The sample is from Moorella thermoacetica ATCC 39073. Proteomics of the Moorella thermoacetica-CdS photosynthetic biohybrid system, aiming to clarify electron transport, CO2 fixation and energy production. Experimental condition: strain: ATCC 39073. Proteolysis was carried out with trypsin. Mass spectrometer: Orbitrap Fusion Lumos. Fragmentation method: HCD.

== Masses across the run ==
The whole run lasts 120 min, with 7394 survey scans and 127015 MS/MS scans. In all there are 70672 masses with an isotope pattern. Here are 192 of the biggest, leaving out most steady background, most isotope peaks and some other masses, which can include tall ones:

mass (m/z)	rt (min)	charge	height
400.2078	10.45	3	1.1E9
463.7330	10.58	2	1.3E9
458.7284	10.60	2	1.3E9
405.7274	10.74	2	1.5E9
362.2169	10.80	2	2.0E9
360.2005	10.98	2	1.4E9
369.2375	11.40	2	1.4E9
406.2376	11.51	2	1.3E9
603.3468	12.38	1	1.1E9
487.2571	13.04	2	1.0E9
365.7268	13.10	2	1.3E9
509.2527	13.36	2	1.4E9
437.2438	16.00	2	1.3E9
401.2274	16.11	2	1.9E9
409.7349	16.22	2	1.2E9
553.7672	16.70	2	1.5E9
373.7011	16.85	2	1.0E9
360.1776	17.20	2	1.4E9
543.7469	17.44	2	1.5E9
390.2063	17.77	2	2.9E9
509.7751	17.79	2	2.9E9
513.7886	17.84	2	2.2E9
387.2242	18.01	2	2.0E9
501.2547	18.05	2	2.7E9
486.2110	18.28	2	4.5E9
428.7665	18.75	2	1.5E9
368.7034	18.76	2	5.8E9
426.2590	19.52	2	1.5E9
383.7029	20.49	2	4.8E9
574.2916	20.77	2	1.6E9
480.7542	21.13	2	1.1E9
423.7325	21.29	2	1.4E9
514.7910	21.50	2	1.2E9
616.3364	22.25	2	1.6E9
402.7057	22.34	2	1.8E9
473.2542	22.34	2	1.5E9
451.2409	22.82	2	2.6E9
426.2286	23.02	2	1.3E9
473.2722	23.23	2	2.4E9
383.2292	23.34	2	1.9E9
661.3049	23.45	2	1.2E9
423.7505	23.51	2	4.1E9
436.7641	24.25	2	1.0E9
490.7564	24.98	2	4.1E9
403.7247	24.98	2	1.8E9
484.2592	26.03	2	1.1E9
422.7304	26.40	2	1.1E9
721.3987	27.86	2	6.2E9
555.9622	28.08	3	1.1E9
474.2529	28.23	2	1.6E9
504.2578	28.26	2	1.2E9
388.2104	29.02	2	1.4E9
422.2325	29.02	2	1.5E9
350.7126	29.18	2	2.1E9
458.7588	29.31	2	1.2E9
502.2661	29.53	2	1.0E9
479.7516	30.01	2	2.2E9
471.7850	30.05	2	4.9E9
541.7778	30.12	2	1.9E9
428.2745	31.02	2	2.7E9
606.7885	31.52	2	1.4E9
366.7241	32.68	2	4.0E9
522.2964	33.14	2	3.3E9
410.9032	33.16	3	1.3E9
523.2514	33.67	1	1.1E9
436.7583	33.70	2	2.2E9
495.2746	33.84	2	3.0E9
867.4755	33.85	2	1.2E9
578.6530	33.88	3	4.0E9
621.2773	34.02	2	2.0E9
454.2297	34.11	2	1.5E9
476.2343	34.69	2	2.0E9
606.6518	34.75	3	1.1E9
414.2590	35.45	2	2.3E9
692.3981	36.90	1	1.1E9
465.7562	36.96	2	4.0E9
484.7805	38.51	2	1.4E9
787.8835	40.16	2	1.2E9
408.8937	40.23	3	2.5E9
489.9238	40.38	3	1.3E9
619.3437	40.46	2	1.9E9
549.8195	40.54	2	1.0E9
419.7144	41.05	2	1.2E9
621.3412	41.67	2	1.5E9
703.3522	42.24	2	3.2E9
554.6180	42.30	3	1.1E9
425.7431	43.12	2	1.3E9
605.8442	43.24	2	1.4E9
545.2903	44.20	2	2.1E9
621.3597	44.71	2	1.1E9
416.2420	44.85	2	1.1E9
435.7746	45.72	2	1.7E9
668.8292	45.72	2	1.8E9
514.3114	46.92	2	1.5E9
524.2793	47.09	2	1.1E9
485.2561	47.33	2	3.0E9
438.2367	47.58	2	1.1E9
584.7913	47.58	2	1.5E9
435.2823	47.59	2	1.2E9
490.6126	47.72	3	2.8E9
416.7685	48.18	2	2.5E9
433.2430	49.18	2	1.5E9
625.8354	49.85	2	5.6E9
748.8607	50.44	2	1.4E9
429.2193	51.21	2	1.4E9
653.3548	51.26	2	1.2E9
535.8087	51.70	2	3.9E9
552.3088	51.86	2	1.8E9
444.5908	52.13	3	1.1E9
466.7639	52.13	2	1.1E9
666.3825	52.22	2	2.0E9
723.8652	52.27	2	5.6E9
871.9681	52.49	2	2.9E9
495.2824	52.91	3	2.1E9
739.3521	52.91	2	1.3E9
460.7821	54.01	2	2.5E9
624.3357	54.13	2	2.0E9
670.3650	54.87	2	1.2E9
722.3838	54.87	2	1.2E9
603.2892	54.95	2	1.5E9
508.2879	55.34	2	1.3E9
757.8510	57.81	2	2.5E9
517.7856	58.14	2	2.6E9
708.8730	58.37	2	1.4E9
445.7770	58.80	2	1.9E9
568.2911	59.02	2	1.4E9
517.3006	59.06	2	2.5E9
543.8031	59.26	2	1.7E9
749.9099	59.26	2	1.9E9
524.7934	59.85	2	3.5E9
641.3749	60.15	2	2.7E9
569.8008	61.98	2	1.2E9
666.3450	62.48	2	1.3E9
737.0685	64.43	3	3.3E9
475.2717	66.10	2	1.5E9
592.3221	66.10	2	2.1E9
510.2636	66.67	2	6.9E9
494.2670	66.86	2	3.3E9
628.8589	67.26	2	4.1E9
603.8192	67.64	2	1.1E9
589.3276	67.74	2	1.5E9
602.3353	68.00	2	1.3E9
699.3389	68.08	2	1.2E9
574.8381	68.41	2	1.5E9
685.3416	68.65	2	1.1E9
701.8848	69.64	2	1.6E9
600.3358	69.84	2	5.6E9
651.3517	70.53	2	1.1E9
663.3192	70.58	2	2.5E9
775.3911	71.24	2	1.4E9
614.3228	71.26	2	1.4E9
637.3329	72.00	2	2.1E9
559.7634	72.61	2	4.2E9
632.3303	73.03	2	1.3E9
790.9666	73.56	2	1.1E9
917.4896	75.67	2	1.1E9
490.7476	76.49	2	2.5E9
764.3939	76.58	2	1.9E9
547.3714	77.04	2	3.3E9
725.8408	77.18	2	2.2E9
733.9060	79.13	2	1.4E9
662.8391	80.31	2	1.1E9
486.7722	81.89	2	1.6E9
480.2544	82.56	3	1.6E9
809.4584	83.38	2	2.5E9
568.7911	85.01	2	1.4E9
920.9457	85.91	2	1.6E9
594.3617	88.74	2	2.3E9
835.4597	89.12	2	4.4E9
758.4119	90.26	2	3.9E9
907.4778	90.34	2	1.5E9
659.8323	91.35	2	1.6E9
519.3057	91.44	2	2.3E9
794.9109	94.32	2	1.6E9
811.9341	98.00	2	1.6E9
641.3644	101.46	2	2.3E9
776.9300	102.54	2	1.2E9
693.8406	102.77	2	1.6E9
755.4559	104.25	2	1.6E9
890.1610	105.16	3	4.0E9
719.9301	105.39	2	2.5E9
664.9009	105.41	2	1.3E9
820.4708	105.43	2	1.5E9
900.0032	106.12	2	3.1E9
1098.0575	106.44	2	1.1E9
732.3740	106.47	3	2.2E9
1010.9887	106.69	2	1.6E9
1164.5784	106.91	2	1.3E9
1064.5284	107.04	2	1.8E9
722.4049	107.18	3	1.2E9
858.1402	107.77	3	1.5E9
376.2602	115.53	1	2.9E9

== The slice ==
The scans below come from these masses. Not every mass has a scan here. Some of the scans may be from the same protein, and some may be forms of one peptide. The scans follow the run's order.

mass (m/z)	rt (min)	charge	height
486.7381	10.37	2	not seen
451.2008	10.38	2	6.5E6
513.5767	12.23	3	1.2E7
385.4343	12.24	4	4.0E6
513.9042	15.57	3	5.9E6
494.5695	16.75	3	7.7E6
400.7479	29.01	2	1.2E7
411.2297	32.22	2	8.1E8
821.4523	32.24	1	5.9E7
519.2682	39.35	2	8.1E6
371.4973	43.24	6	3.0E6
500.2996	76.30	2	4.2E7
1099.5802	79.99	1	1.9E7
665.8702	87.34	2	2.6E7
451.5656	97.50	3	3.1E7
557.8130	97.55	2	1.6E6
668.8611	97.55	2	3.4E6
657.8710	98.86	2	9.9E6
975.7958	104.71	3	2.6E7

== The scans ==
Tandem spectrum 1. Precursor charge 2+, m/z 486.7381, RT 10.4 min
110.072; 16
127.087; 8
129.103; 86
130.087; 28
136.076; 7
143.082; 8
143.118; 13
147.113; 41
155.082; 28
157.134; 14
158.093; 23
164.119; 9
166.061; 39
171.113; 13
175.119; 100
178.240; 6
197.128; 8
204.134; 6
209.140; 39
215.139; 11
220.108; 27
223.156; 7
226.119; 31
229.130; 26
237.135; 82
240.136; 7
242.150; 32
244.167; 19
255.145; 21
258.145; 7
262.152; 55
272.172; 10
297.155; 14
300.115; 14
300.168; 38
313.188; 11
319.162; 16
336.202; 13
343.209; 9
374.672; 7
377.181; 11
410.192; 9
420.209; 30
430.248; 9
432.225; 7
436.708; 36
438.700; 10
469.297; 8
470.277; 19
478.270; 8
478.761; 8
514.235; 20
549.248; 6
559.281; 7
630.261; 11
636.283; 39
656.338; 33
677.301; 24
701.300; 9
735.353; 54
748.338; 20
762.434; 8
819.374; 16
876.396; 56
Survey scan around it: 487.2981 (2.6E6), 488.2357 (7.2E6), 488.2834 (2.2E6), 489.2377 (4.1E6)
Peak labels: {"y1-NH3+": 158.093, "y1+": 175.119, "y2-NH3+": 255.145, "y2+": 272.172, "b2-NH3+": 300.115, "y3+": 343.209, "y5+": 559.281, "b5+": 630.261, "y6+": 656.338, "b6+": 701.300}
Peptide matches: {"C(+57.02)RPSEAPR": 0.98}
Protein: Carbon monoxide dehydrogenase/acetyl-CoA synthase subunit beta (P27989)

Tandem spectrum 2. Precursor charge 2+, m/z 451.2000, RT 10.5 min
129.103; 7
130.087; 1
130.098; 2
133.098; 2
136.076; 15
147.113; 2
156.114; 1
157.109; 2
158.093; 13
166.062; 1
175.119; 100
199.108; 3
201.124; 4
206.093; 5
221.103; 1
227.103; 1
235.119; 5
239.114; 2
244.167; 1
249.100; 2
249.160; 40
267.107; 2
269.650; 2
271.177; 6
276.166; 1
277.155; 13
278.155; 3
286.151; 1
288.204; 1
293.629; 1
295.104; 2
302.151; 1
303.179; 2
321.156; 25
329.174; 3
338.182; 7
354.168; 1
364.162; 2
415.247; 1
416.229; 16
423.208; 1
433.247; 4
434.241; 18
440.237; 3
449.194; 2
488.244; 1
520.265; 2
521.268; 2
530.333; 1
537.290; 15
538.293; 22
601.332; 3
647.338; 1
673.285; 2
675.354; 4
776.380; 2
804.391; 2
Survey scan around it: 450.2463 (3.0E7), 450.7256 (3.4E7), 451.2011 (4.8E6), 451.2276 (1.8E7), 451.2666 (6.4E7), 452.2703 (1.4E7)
Peak labels: {"y1-H2O+": 157.109, "y1-NH3+": 158.093, "y1+": 175.119, "a2+": 201.124, "y4++": 293.629, "internal-LSH": 338.182, "y3+": 449.194, "y5+": 673.285}
Peptide matches: {"DLSHNC(+57.02)R": 0.95}
Protein: Carbon monoxide dehydrogenase/acetyl-CoA synthase subunit beta (P27989)

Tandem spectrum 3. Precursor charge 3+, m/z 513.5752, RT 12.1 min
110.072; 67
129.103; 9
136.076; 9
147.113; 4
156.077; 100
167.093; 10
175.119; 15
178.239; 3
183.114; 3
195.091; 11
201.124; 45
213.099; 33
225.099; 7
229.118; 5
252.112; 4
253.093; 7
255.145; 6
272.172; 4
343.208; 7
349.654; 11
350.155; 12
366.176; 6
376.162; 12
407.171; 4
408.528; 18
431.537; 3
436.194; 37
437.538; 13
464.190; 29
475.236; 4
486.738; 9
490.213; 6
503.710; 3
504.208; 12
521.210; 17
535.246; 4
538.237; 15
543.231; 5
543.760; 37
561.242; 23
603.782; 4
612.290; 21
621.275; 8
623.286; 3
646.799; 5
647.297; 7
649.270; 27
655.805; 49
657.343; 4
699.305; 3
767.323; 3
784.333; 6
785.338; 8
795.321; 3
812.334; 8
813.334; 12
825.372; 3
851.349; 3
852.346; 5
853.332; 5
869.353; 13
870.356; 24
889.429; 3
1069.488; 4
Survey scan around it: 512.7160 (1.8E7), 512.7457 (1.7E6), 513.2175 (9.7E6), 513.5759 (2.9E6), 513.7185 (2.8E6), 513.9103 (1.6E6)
Compared with scan 1, this peptide measures about 566.24 Da heavier. The peaks in common include scan 1's y1+, y2+ and y3+.
Peak labels: {"immonium H": 110.072, "y1+": 175.119, "a2+": 201.124, "b2+": 229.118, "y2-NH3+": 255.145, "y2+": 272.172, "y3+": 343.208, "y10+++": 408.528, "y11+++": 437.538, "y12+++": 475.236, "y8++": 486.738, "y9-NH3++": 535.246, "y9++": 543.760, "y10++": 612.290, "y11-H2O++": 646.799, "y11-NH3++": 647.297, "y11++": 655.805, "y9-NH3+": 1069.488}
Peptide matches: {"DLSHNC(+57.02)RPSEAPR": 0.99}
Protein: Carbon monoxide dehydrogenase/acetyl-CoA synthase subunit beta (P27989)

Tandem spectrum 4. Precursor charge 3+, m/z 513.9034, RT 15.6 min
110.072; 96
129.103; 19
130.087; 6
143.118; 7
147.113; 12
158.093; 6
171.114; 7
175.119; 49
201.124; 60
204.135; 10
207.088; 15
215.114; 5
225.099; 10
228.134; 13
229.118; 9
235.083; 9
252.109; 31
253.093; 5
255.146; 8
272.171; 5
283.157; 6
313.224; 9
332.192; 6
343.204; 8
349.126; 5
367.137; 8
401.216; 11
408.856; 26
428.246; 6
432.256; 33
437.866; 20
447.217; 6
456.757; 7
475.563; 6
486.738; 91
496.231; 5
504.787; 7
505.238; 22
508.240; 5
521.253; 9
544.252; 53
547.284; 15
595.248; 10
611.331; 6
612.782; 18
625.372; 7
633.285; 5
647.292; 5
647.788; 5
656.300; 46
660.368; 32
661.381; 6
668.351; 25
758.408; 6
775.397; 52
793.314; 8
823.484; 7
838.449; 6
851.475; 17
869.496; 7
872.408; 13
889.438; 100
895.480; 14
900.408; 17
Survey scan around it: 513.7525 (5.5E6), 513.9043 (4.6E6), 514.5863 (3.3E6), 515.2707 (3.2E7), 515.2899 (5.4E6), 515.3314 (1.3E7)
Relative to scan 3, the neutral mass is about 0.98 Da heavier. Shared peaks include scan 3's b2+, y1+, y2+, y3+ and y8++. Shifted by that mass, divided by the ion's charge: scan 3's y9++ to 544.252, y10++ to 612.782, y10+++ to 408.856, y11++ to 656.300, y11+++ to 437.866.
Peak labels: {"immonium H": 110.072, "y1-NH3+": 158.093, "y1+": 175.119, "a2+": 201.124, "b2+": 229.118, "y2-NH3+": 255.146, "y2+": 272.171, "y3+": 343.204, "y10+++": 408.856, "y11+++": 437.866, "y12+++": 475.563, "y8++": 486.738, "y9++": 544.252, "y10++": 612.782, "y11-H2O++": 647.292, "y11-NH3++": 647.788, "y11++": 656.300}
Peptide matches: {"DLSHN(+0.98)C(+57.02)RPSEAPR": 0.99}
Protein: Carbon monoxide dehydrogenase/acetyl-CoA synthase subunit beta (P27989)

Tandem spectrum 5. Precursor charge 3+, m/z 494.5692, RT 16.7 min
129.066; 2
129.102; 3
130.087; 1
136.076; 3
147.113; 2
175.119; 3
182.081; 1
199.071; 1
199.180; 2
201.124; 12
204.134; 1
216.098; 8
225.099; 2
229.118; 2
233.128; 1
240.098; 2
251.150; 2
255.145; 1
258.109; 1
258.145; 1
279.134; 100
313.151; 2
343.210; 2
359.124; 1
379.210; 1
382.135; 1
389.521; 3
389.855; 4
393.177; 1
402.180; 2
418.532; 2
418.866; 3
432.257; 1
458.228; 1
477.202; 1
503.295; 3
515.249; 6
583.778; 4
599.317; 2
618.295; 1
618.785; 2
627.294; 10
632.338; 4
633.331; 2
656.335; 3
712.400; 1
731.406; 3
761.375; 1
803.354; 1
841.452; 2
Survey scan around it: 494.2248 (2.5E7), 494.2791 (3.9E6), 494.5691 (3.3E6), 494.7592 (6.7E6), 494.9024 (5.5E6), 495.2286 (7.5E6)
Relative to scan 3, this peptide measures about 57.02 Da lighter. Recurring here: that scan's b2+, y1+ and y3+. Shifted by that mass, divided by the ion's charge: that scan's y8++ to 458.228, y9++ to 515.249, y10++ to 583.778, y10+++ to 389.521, y11++ to 627.294.
Peak labels: {"y1+": 175.119, "a2+": 201.124, "b2+": 229.118, "y2-NH3+": 255.145, "y3+": 343.210, "y10+++": 389.521, "y10+++ 13C": 389.855, "y11+++": 418.532, "y11+++ 13C": 418.866, "y8++": 458.228, "y9++": 515.249, "y10++": 583.778, "y11-H2O++": 618.295, "y11-NH3++": 618.785, "y11++": 627.294, "y6+": 656.335}
Peptide matches: {"DLSHNCRPSEAPR": 0.99}
Protein: Carbon monoxide dehydrogenase/acetyl-CoA synthase subunit beta (P27989)

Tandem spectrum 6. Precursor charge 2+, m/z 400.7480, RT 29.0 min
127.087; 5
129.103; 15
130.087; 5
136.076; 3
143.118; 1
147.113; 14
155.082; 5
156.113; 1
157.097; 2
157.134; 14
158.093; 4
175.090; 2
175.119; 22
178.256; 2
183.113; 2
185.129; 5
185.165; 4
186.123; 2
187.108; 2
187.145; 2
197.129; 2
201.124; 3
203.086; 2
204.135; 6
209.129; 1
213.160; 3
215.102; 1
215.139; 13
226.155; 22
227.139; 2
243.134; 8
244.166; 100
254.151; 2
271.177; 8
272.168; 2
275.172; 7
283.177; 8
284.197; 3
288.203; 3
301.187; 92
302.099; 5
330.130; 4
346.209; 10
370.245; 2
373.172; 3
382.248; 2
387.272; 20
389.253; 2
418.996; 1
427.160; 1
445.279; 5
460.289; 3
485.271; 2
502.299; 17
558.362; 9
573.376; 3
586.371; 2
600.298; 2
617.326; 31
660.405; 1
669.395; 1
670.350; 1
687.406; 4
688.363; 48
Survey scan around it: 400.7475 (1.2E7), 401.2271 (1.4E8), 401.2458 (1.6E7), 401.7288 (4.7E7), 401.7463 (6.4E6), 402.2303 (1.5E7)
Peak labels: {"y1-H2O+": 129.103, "y1-NH3+": 130.087, "y1+": 147.113, "y2-H2O+": 186.123, "y2-NH3+": 187.108, "y2+": 204.135, "a2+": 215.139, "b2+": 243.134, "y3+": 275.172, "y4+": 346.209, "y5+": 445.279, "y6+": 558.362, "y7-H2O+": 669.395, "y7+": 687.406}
Peptide matches: {"LELVAAGK": 0.90}
Protein: Lipopolysaccharide assembly protein A domain-containing protein (Moth_1682, Q2RHV5)
Probably co-isolated: IADDVLR [z=2] - y1+ 175.119, b2+ 185.129, y2+ 288.203, y3+ 387.272, y4+ 502.299, y5+ 617.326, y6+ 688.363

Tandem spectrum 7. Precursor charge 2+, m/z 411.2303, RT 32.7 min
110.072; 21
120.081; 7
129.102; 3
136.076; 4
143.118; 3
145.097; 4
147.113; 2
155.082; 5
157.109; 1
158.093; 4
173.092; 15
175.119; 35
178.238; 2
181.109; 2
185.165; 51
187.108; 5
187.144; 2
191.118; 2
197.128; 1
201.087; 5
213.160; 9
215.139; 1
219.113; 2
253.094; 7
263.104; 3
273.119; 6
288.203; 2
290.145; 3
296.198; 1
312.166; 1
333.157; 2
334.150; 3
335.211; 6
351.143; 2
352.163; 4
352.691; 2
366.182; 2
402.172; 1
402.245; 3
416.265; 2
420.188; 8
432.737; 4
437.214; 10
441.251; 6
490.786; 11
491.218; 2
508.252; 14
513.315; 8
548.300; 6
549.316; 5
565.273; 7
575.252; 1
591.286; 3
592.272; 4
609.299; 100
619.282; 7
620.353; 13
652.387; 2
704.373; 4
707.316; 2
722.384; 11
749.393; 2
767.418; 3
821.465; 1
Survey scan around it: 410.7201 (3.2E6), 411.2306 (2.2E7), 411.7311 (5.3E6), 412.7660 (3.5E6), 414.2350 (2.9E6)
Peak labels: {"immonium F": 120.081, "internal-TA-CO": 145.097, "internal-TA-H2O": 155.082, "y1-H2O+": 157.109, "y1-NH3+": 158.093, "internal-TA": 173.092, "y1+": 175.119, "a2+": 185.165, "internal-IT-CO": 187.144, "internal-AF-CO": 191.118, "internal-IT-H2O": 197.128, "b2+": 213.160, "internal-IT": 215.139, "internal-AF": 219.113, "internal-FD": 263.104, "y2-NH3+": 273.119, "y2+": 290.145, "b3-H2O+": 296.198, "y6-H2O++": 352.691, "y3-NH3+": 420.188, "y3+": 437.214, "y4+": 508.252, "y5-H2O+": 591.286, "y5-NH3+": 592.272, "y5+": 609.299, "y6-H2O+": 704.373, "y6+": 722.384}
Peptide matches: {"VITAFDR": 0.99}
Protein: Carbon monoxide dehydrogenase/acetyl-CoA synthase subunit beta (P27989)
Probably co-isolated: AEAFNLR [z=2] - b2+ 201.087, y2+ 288.203, y3+ 402.245, y4+ 549.316, y5+ 620.353, y6+ 749.393

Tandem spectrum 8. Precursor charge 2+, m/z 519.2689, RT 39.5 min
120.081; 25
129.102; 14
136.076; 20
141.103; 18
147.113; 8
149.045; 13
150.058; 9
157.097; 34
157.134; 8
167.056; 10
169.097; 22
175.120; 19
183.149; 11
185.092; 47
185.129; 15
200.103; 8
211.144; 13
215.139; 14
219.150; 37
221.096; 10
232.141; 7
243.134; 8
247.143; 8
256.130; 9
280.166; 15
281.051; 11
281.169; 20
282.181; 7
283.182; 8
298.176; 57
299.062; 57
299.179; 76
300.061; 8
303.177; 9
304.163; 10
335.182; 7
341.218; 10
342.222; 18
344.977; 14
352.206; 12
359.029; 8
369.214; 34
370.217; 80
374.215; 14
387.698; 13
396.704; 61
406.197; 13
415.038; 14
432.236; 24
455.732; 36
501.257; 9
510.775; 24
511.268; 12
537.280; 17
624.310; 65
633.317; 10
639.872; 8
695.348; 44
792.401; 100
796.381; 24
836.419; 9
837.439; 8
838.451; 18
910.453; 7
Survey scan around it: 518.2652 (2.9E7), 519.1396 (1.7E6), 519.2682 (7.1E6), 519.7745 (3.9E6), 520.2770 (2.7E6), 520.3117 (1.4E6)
Peak labels: {"immonium Y": 136.076, "y1+": 175.120, "y2+": 304.163, "b6+": 633.317}
Peptide matches: {"GIYPTTTER": 0.25, "none of these": 0.75}
Protein: Uncharacterized protein (Maut_02164, A0AAC9HIS6, Neomoorella thermoacetica), if the peptide is right
Probably co-isolated: VFPASYAAGR [z=2] - y2+ 232.141, b2+ 247.143, y3+ 303.177, y4+ 374.215, y5+ 537.280, y6+ 624.310, y7+ 695.348, y8+ 792.401

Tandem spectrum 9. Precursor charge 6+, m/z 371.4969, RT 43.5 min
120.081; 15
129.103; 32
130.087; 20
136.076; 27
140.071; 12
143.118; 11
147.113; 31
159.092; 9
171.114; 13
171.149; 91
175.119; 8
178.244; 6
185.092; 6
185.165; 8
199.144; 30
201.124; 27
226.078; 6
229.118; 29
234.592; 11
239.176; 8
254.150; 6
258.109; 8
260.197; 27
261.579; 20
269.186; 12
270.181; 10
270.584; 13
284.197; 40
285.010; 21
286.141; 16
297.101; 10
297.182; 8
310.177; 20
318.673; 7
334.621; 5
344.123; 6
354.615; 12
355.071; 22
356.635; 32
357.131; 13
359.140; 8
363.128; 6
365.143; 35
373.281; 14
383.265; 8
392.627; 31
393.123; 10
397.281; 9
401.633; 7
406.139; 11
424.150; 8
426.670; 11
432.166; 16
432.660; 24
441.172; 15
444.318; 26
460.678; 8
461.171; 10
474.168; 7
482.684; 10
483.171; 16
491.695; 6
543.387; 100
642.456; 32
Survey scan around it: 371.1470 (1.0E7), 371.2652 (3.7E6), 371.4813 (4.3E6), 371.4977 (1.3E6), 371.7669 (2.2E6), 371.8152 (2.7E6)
Peak labels: -
Peptide matches: no peptide assigned

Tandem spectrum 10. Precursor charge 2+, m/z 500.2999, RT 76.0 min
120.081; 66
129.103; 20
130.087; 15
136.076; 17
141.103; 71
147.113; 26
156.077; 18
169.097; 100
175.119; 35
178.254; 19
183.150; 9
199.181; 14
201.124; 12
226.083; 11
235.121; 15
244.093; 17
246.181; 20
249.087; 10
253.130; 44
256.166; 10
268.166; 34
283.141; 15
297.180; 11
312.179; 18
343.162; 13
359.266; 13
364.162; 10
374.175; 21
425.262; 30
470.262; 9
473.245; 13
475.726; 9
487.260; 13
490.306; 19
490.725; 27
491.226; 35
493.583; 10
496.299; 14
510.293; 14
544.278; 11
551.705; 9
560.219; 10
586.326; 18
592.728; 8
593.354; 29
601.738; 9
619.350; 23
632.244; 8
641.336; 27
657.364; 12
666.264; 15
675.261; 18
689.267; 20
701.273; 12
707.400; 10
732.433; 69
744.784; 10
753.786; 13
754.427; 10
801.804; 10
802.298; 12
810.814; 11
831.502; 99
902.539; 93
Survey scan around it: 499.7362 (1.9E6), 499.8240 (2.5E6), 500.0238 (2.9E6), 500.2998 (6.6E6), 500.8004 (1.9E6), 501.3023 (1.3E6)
Peak labels: {"y1-H2O+": 129.103, "y1-NH3+": 130.087, "a2+": 141.103, "y1+": 147.113, "b2+": 169.097, "y2+": 246.181, "b3+": 268.166, "y3+": 359.266, "internal-LEM": 374.175, "internal-VLEM": 473.245, "internal-LEML": 487.260, "y4+": 490.306, "b5+": 510.293, "y5+": 619.350, "b6+": 641.336, "y6+": 732.433, "y7+": 831.502, "y8+": 902.539}
Peptide matches: {"PAVLEMLVK": 0.99}
Protein: Carbon monoxide dehydrogenase/acetyl-CoA synthase subunit beta (P27989)

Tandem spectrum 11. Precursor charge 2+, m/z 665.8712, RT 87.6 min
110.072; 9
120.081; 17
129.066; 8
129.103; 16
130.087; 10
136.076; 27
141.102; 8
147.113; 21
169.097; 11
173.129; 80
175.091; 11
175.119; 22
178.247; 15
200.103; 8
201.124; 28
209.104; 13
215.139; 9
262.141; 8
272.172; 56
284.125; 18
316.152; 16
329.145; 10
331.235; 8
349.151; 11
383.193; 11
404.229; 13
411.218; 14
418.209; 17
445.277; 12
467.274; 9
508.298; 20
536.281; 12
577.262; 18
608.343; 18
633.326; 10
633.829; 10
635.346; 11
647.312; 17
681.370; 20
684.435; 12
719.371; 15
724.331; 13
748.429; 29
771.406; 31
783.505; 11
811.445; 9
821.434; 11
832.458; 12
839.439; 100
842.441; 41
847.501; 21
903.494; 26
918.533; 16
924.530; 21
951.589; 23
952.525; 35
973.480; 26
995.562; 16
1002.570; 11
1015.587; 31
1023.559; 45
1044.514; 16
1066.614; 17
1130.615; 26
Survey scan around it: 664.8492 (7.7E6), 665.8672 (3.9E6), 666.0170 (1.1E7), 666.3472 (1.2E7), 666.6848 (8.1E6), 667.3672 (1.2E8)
Peak labels: {"y1-H2O+": 129.103, "y1-NH3+": 130.087, "y1+": 147.113, "a2+": 173.129, "b2+": 201.124, "internal-DPA": 284.125, "b3+": 316.152, "internal-VDPA": 383.193, "y9++": 508.298, "y5+": 635.346, "y6-CH4SO+": 684.435, "y6+": 748.429, "y7+": 847.501, "y8+": 918.533, "y9-CH4SO+": 951.589, "y9+": 1015.587, "y10-CH4SO+": 1066.614, "y10+": 1130.615}
Peptide matches: {"TVDPAVLEM(+15.99)LVK": 0.99}
Protein: Carbon monoxide dehydrogenase/acetyl-CoA synthase subunit beta (P27989)
Probably co-isolated: RPVNVDTGLAMAYYNALK [z=3] - y3+ 331.235, y4+ 445.277, b4+ 467.274, y5+ 608.343, b6+ 681.370, y6+ 771.406, b8+ 839.439, y7+ 842.441, b9+ 952.525, y8+ 973.480, b10+ 1023.559, y9+ 1044.514

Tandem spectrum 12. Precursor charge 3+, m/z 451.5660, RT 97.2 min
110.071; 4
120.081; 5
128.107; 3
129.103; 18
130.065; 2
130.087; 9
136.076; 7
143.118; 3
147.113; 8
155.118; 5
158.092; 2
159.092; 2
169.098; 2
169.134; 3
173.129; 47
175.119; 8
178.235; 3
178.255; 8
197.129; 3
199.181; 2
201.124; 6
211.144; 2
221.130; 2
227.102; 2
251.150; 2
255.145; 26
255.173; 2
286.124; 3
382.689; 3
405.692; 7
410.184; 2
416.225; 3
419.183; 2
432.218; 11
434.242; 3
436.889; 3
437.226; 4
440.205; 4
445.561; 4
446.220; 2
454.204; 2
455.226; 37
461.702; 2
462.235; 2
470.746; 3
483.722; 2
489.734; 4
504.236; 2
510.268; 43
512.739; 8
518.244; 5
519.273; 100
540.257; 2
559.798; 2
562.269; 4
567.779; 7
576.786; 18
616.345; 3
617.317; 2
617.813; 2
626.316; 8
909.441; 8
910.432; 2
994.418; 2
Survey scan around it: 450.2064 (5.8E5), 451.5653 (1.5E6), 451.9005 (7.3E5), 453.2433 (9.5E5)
Relative to scan 11, the neutral mass is about 21.95 Da heavier. Shared peaks include that scan's b2+ and y1+. Shifted by that mass, divided by the ion's charge: that scan's y9++ to 519.273.
Peak labels: {"y1-H2O+": 129.103, "y1-NH3+": 130.087, "y1+": 147.113, "internal-PA": 169.098, "a2+": 173.129, "b2+": 201.124, "prec-H2O+++": 445.561, "y8-NH3++": 462.235, "y8++": 470.746, "y9-H2O++": 510.268, "y9++": 519.273, "y10-H2O++": 567.779, "y10++": 576.786, "y11-H2O++": 617.317, "y11-NH3++": 617.813, "y11++": 626.316, "b9+": 994.418}
Peptide matches: {"TVDPAVLEMLVK and a calcium ion in place of two protons (+37.947 Da), position not fixed by the fragments": 0.90}
Protein: Carbon monoxide dehydrogenase/acetyl-CoA synthase subunit beta (P27989)

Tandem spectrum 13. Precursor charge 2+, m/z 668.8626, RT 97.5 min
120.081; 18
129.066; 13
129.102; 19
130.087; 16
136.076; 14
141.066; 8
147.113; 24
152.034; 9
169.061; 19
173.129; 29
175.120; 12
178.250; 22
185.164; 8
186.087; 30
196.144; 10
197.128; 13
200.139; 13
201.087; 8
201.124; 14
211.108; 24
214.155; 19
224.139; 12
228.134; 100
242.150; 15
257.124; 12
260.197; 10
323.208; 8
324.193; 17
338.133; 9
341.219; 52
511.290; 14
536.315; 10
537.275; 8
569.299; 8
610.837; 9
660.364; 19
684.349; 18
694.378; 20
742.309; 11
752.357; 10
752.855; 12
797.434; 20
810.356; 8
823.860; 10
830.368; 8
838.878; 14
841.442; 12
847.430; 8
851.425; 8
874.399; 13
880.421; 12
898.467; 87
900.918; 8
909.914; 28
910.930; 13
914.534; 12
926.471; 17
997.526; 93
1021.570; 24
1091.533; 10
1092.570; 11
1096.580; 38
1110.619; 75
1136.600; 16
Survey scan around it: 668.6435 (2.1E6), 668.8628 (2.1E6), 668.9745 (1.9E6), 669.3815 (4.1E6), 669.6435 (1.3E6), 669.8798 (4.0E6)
Peak labels: {"y1-H2O+": 129.102, "y1-NH3+": 130.087, "y1+": 147.113, "a2+": 173.129, "b2+": 201.124, "y9++": 511.290, "y9+": 1021.570, "b10+": 1091.533, "y10+": 1136.600}
Peptide matches: {"TVDPAVLEMLVK, carrying a sodium ion in place of a proton (+21.982 Da) at an undetermined site": 0.40, "none of these": 0.60}
Protein: Carbon monoxide dehydrogenase/acetyl-CoA synthase subunit beta (P27989), if the peptide is right

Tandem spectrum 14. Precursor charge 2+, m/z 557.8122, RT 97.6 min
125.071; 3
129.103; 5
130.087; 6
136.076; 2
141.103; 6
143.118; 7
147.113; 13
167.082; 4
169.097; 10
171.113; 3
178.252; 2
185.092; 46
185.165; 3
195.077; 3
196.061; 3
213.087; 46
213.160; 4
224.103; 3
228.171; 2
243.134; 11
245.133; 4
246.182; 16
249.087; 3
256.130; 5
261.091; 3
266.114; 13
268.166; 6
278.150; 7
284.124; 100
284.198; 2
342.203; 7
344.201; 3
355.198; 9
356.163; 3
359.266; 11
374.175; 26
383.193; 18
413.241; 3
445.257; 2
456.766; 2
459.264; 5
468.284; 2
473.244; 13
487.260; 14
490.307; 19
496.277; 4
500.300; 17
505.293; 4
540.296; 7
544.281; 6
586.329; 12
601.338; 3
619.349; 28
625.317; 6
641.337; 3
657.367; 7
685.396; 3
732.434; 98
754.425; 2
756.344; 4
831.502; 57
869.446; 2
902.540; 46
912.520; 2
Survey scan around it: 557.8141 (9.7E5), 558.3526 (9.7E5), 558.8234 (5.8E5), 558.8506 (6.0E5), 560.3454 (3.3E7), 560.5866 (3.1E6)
Relative to scan 10, the neutral mass is about 115.02 Da heavier. The peaks in common include that scan's y1+, y2+, y3+, y4+, y5+, y6+, y7+ and y8+. Moved by the same mass: scan 10's b2+ to 284.124 (b3+ here), b3+ to 383.193 (b4+ here), b5+ to 625.317 (b6+ here).
Peak labels: {"y1-H2O+": 129.103, "y1-NH3+": 130.087, "internal-PA-CO": 141.103, "internal-AV-CO": 143.118, "y1+": 147.113, "internal-PA": 169.097, "internal-AV": 171.113, "a2+": 185.092, "internal-VL-CO": 185.165, "b2-H2O+": 195.077, "b2+": 213.087, "internal-VL": 213.160, "y2-H2O+": 228.171, "internal-LE": 243.134, "internal-ML": 245.133, "y2+": 246.182, "a3+": 256.130, "internal-EM": 261.091, "b3-H2O+": 266.114, "internal-PAV": 268.166, "b3+": 284.124, "internal-AVL": 284.198, "internal-VLE": 342.203, "internal-MLV": 344.201, "a4+": 355.198, "internal-LEM-H2O": 356.163, "y3+": 359.266, "internal-LEM": 374.175, "b4+": 383.193, "internal-AVLE": 413.241, "a5+": 468.284, "internal-VLEM": 473.244, "internal-LEML": 487.260, "y4+": 490.307, "b5+": 496.277, "y9++": 500.300, "y5-H2O+": 601.338, "y5+": 619.349, "b6+": 625.317, "internal-PAVLEM": 641.337, "y6+": 732.434, "y7+": 831.502, "b8+": 869.446, "y8+": 902.540}
Peptide matches: {"DPAVLEMLVK": 0.99}
Protein: Carbon monoxide dehydrogenase/acetyl-CoA synthase subunit beta (P27989)

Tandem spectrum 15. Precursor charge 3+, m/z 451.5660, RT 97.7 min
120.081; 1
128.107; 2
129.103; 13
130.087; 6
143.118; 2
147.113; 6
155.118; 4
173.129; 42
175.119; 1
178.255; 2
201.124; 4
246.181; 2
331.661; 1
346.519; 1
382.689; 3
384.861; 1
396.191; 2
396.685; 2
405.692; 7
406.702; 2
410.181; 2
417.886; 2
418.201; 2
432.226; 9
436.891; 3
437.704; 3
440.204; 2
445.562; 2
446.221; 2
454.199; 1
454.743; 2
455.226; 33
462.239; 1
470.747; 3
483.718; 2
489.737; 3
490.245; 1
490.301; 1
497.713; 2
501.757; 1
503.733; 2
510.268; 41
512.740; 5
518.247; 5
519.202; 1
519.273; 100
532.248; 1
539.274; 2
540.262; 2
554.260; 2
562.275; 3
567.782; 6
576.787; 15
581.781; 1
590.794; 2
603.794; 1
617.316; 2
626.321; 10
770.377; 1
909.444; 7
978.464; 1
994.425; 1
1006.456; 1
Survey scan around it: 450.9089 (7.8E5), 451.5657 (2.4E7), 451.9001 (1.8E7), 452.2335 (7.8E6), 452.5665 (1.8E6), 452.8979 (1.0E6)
Same precursor as scan 12. Shared peaks include scan 12's b2+, b9+, y1+, y8++, y9++, y10++ and y11++.
Peak labels: {"y1-H2O+": 129.103, "y1-NH3+": 130.087, "y1+": 147.113, "a2+": 173.129, "b2+": 201.124, "y2+": 246.181, "y9+++": 346.519, "y10+++": 384.861, "y11+++": 417.886, "prec-H2O+++": 445.562, "y8++": 470.747, "y9-H2O++": 510.268, "y9++": 519.273, "y10-H2O++": 567.782, "y10++": 576.787, "y11-H2O++": 617.316, "y11++": 626.321, "y6+": 770.377, "b9+": 994.425}
Peptide matches: {"TVDPAVLEMLVK plus a calcium ion in place of two protons (+37.947 Da), site not determined": 0.90}
Protein: Carbon monoxide dehydrogenase/acetyl-CoA synthase subunit beta (P27989)

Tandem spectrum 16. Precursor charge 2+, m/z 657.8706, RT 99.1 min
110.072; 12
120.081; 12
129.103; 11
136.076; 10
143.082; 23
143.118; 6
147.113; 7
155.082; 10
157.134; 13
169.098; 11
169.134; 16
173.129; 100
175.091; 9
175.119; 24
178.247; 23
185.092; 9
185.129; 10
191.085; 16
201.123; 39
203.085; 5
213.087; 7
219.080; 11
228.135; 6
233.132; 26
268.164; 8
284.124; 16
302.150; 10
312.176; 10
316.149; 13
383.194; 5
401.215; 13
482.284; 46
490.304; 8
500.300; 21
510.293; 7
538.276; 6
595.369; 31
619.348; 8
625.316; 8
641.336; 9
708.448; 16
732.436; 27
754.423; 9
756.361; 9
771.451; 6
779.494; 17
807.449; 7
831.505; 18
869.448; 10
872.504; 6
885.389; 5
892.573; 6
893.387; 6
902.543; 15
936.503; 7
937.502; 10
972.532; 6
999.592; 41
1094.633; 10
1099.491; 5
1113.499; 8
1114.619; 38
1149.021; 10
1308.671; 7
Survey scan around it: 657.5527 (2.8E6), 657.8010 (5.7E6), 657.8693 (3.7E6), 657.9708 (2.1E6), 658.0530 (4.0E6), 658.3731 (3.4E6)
Relative to scan 11, the neutral mass is about 16.00 Da lighter. Shared peaks include scan 11's b2+, b3+ and y1+. Moved by the same mass: that scan's y5+ to 619.348, y6+ to 732.436, y7+ to 831.505, y8+ to 902.543, y9+ to 999.592.
Peak labels: {"y1-H2O+": 129.103, "y1+": 147.113, "a2+": 173.129, "b2+": 201.123, "internal-PAV": 268.164, "internal-DPA": 284.124, "b3+": 316.149, "internal-VDPA": 383.194, "y4+": 490.304, "y9++": 500.300, "internal-PAVLE": 510.293, "y5+": 619.348, "internal-PAVLEM": 641.336, "y6+": 732.436, "y7+": 831.505, "y8+": 902.543, "y9+": 999.592, "y10+": 1114.619}
Peptide matches: {"TVDPAVLEMLVK": 0.99}
Protein: Carbon monoxide dehydrogenase/acetyl-CoA synthase subunit beta (P27989)

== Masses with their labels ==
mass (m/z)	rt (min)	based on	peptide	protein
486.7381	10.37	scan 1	C(+57.02)RPSEAPR	Carbon monoxide dehydrogenase/acetyl-CoA synthase subunit beta (P27989)
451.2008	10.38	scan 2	DLSHNC(+57.02)R	Carbon monoxide dehydrogenase/acetyl-CoA synthase subunit beta (P27989)
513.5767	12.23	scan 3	DLSHNC(+57.02)RPSEAPR	Carbon monoxide dehydrogenase/acetyl-CoA synthase subunit beta (P27989)
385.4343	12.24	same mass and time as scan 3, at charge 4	DLSHNC(+57.02)RPSEAPR	Carbon monoxide dehydrogenase/acetyl-CoA synthase subunit beta (P27989)
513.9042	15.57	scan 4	DLSHN(+0.98)C(+57.02)RPSEAPR	Carbon monoxide dehydrogenase/acetyl-CoA synthase subunit beta (P27989)
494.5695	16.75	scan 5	DLSHNCRPSEAPR	Carbon monoxide dehydrogenase/acetyl-CoA synthase subunit beta (P27989)
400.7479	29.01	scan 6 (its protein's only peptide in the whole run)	LELVAAGK	Lipopolysaccharide assembly protein A domain-containing protein (Q2RHV5) (rests on one peptide)
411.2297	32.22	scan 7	VITAFDR	Carbon monoxide dehydrogenase/acetyl-CoA synthase subunit beta (P27989)
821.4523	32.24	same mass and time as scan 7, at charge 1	VITAFDR	Carbon monoxide dehydrogenase/acetyl-CoA synthase subunit beta (P27989)
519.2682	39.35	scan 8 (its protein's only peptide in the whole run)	GIYPTTTER (only a guess)	Uncharacterized protein (A0AAC9HIS6), if the peptide is right (rests on one peptide)
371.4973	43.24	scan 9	unknown	-
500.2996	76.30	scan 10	PAVLEMLVK	Carbon monoxide dehydrogenase/acetyl-CoA synthase subunit beta (P27989)
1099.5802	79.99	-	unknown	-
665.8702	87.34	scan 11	TVDPAVLEM(+15.99)LVK	Carbon monoxide dehydrogenase/acetyl-CoA synthase subunit beta (P27989)
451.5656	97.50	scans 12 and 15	TVDPAVLEMLVK plus a calcium ion in place of two protons (+37.947 Da), site not determined	Carbon monoxide dehydrogenase/acetyl-CoA synthase subunit beta (P27989)
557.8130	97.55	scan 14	DPAVLEMLVK	Carbon monoxide dehydrogenase/acetyl-CoA synthase subunit beta (P27989)
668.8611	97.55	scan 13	TVDPAVLEMLVK with a sodium ion in place of a proton (+21.982 Da); the site is not settled (only a guess)	Carbon monoxide dehydrogenase/acetyl-CoA synthase subunit beta (P27989), if the peptide is right
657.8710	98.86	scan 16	TVDPAVLEMLVK	Carbon monoxide dehydrogenase/acetyl-CoA synthase subunit beta (P27989)
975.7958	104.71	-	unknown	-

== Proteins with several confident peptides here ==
- Scans 1, 2, 3, 4, 5, 7, 10, 11, 12, 14, 15 and 16: 7 peptides of Carbon monoxide dehydrogenase/acetyl-CoA synthase subunit beta (P27989). These scans cover residues 6-18, 28-39 and 45-51 of its 674 residues. Scan 13 may belong here too.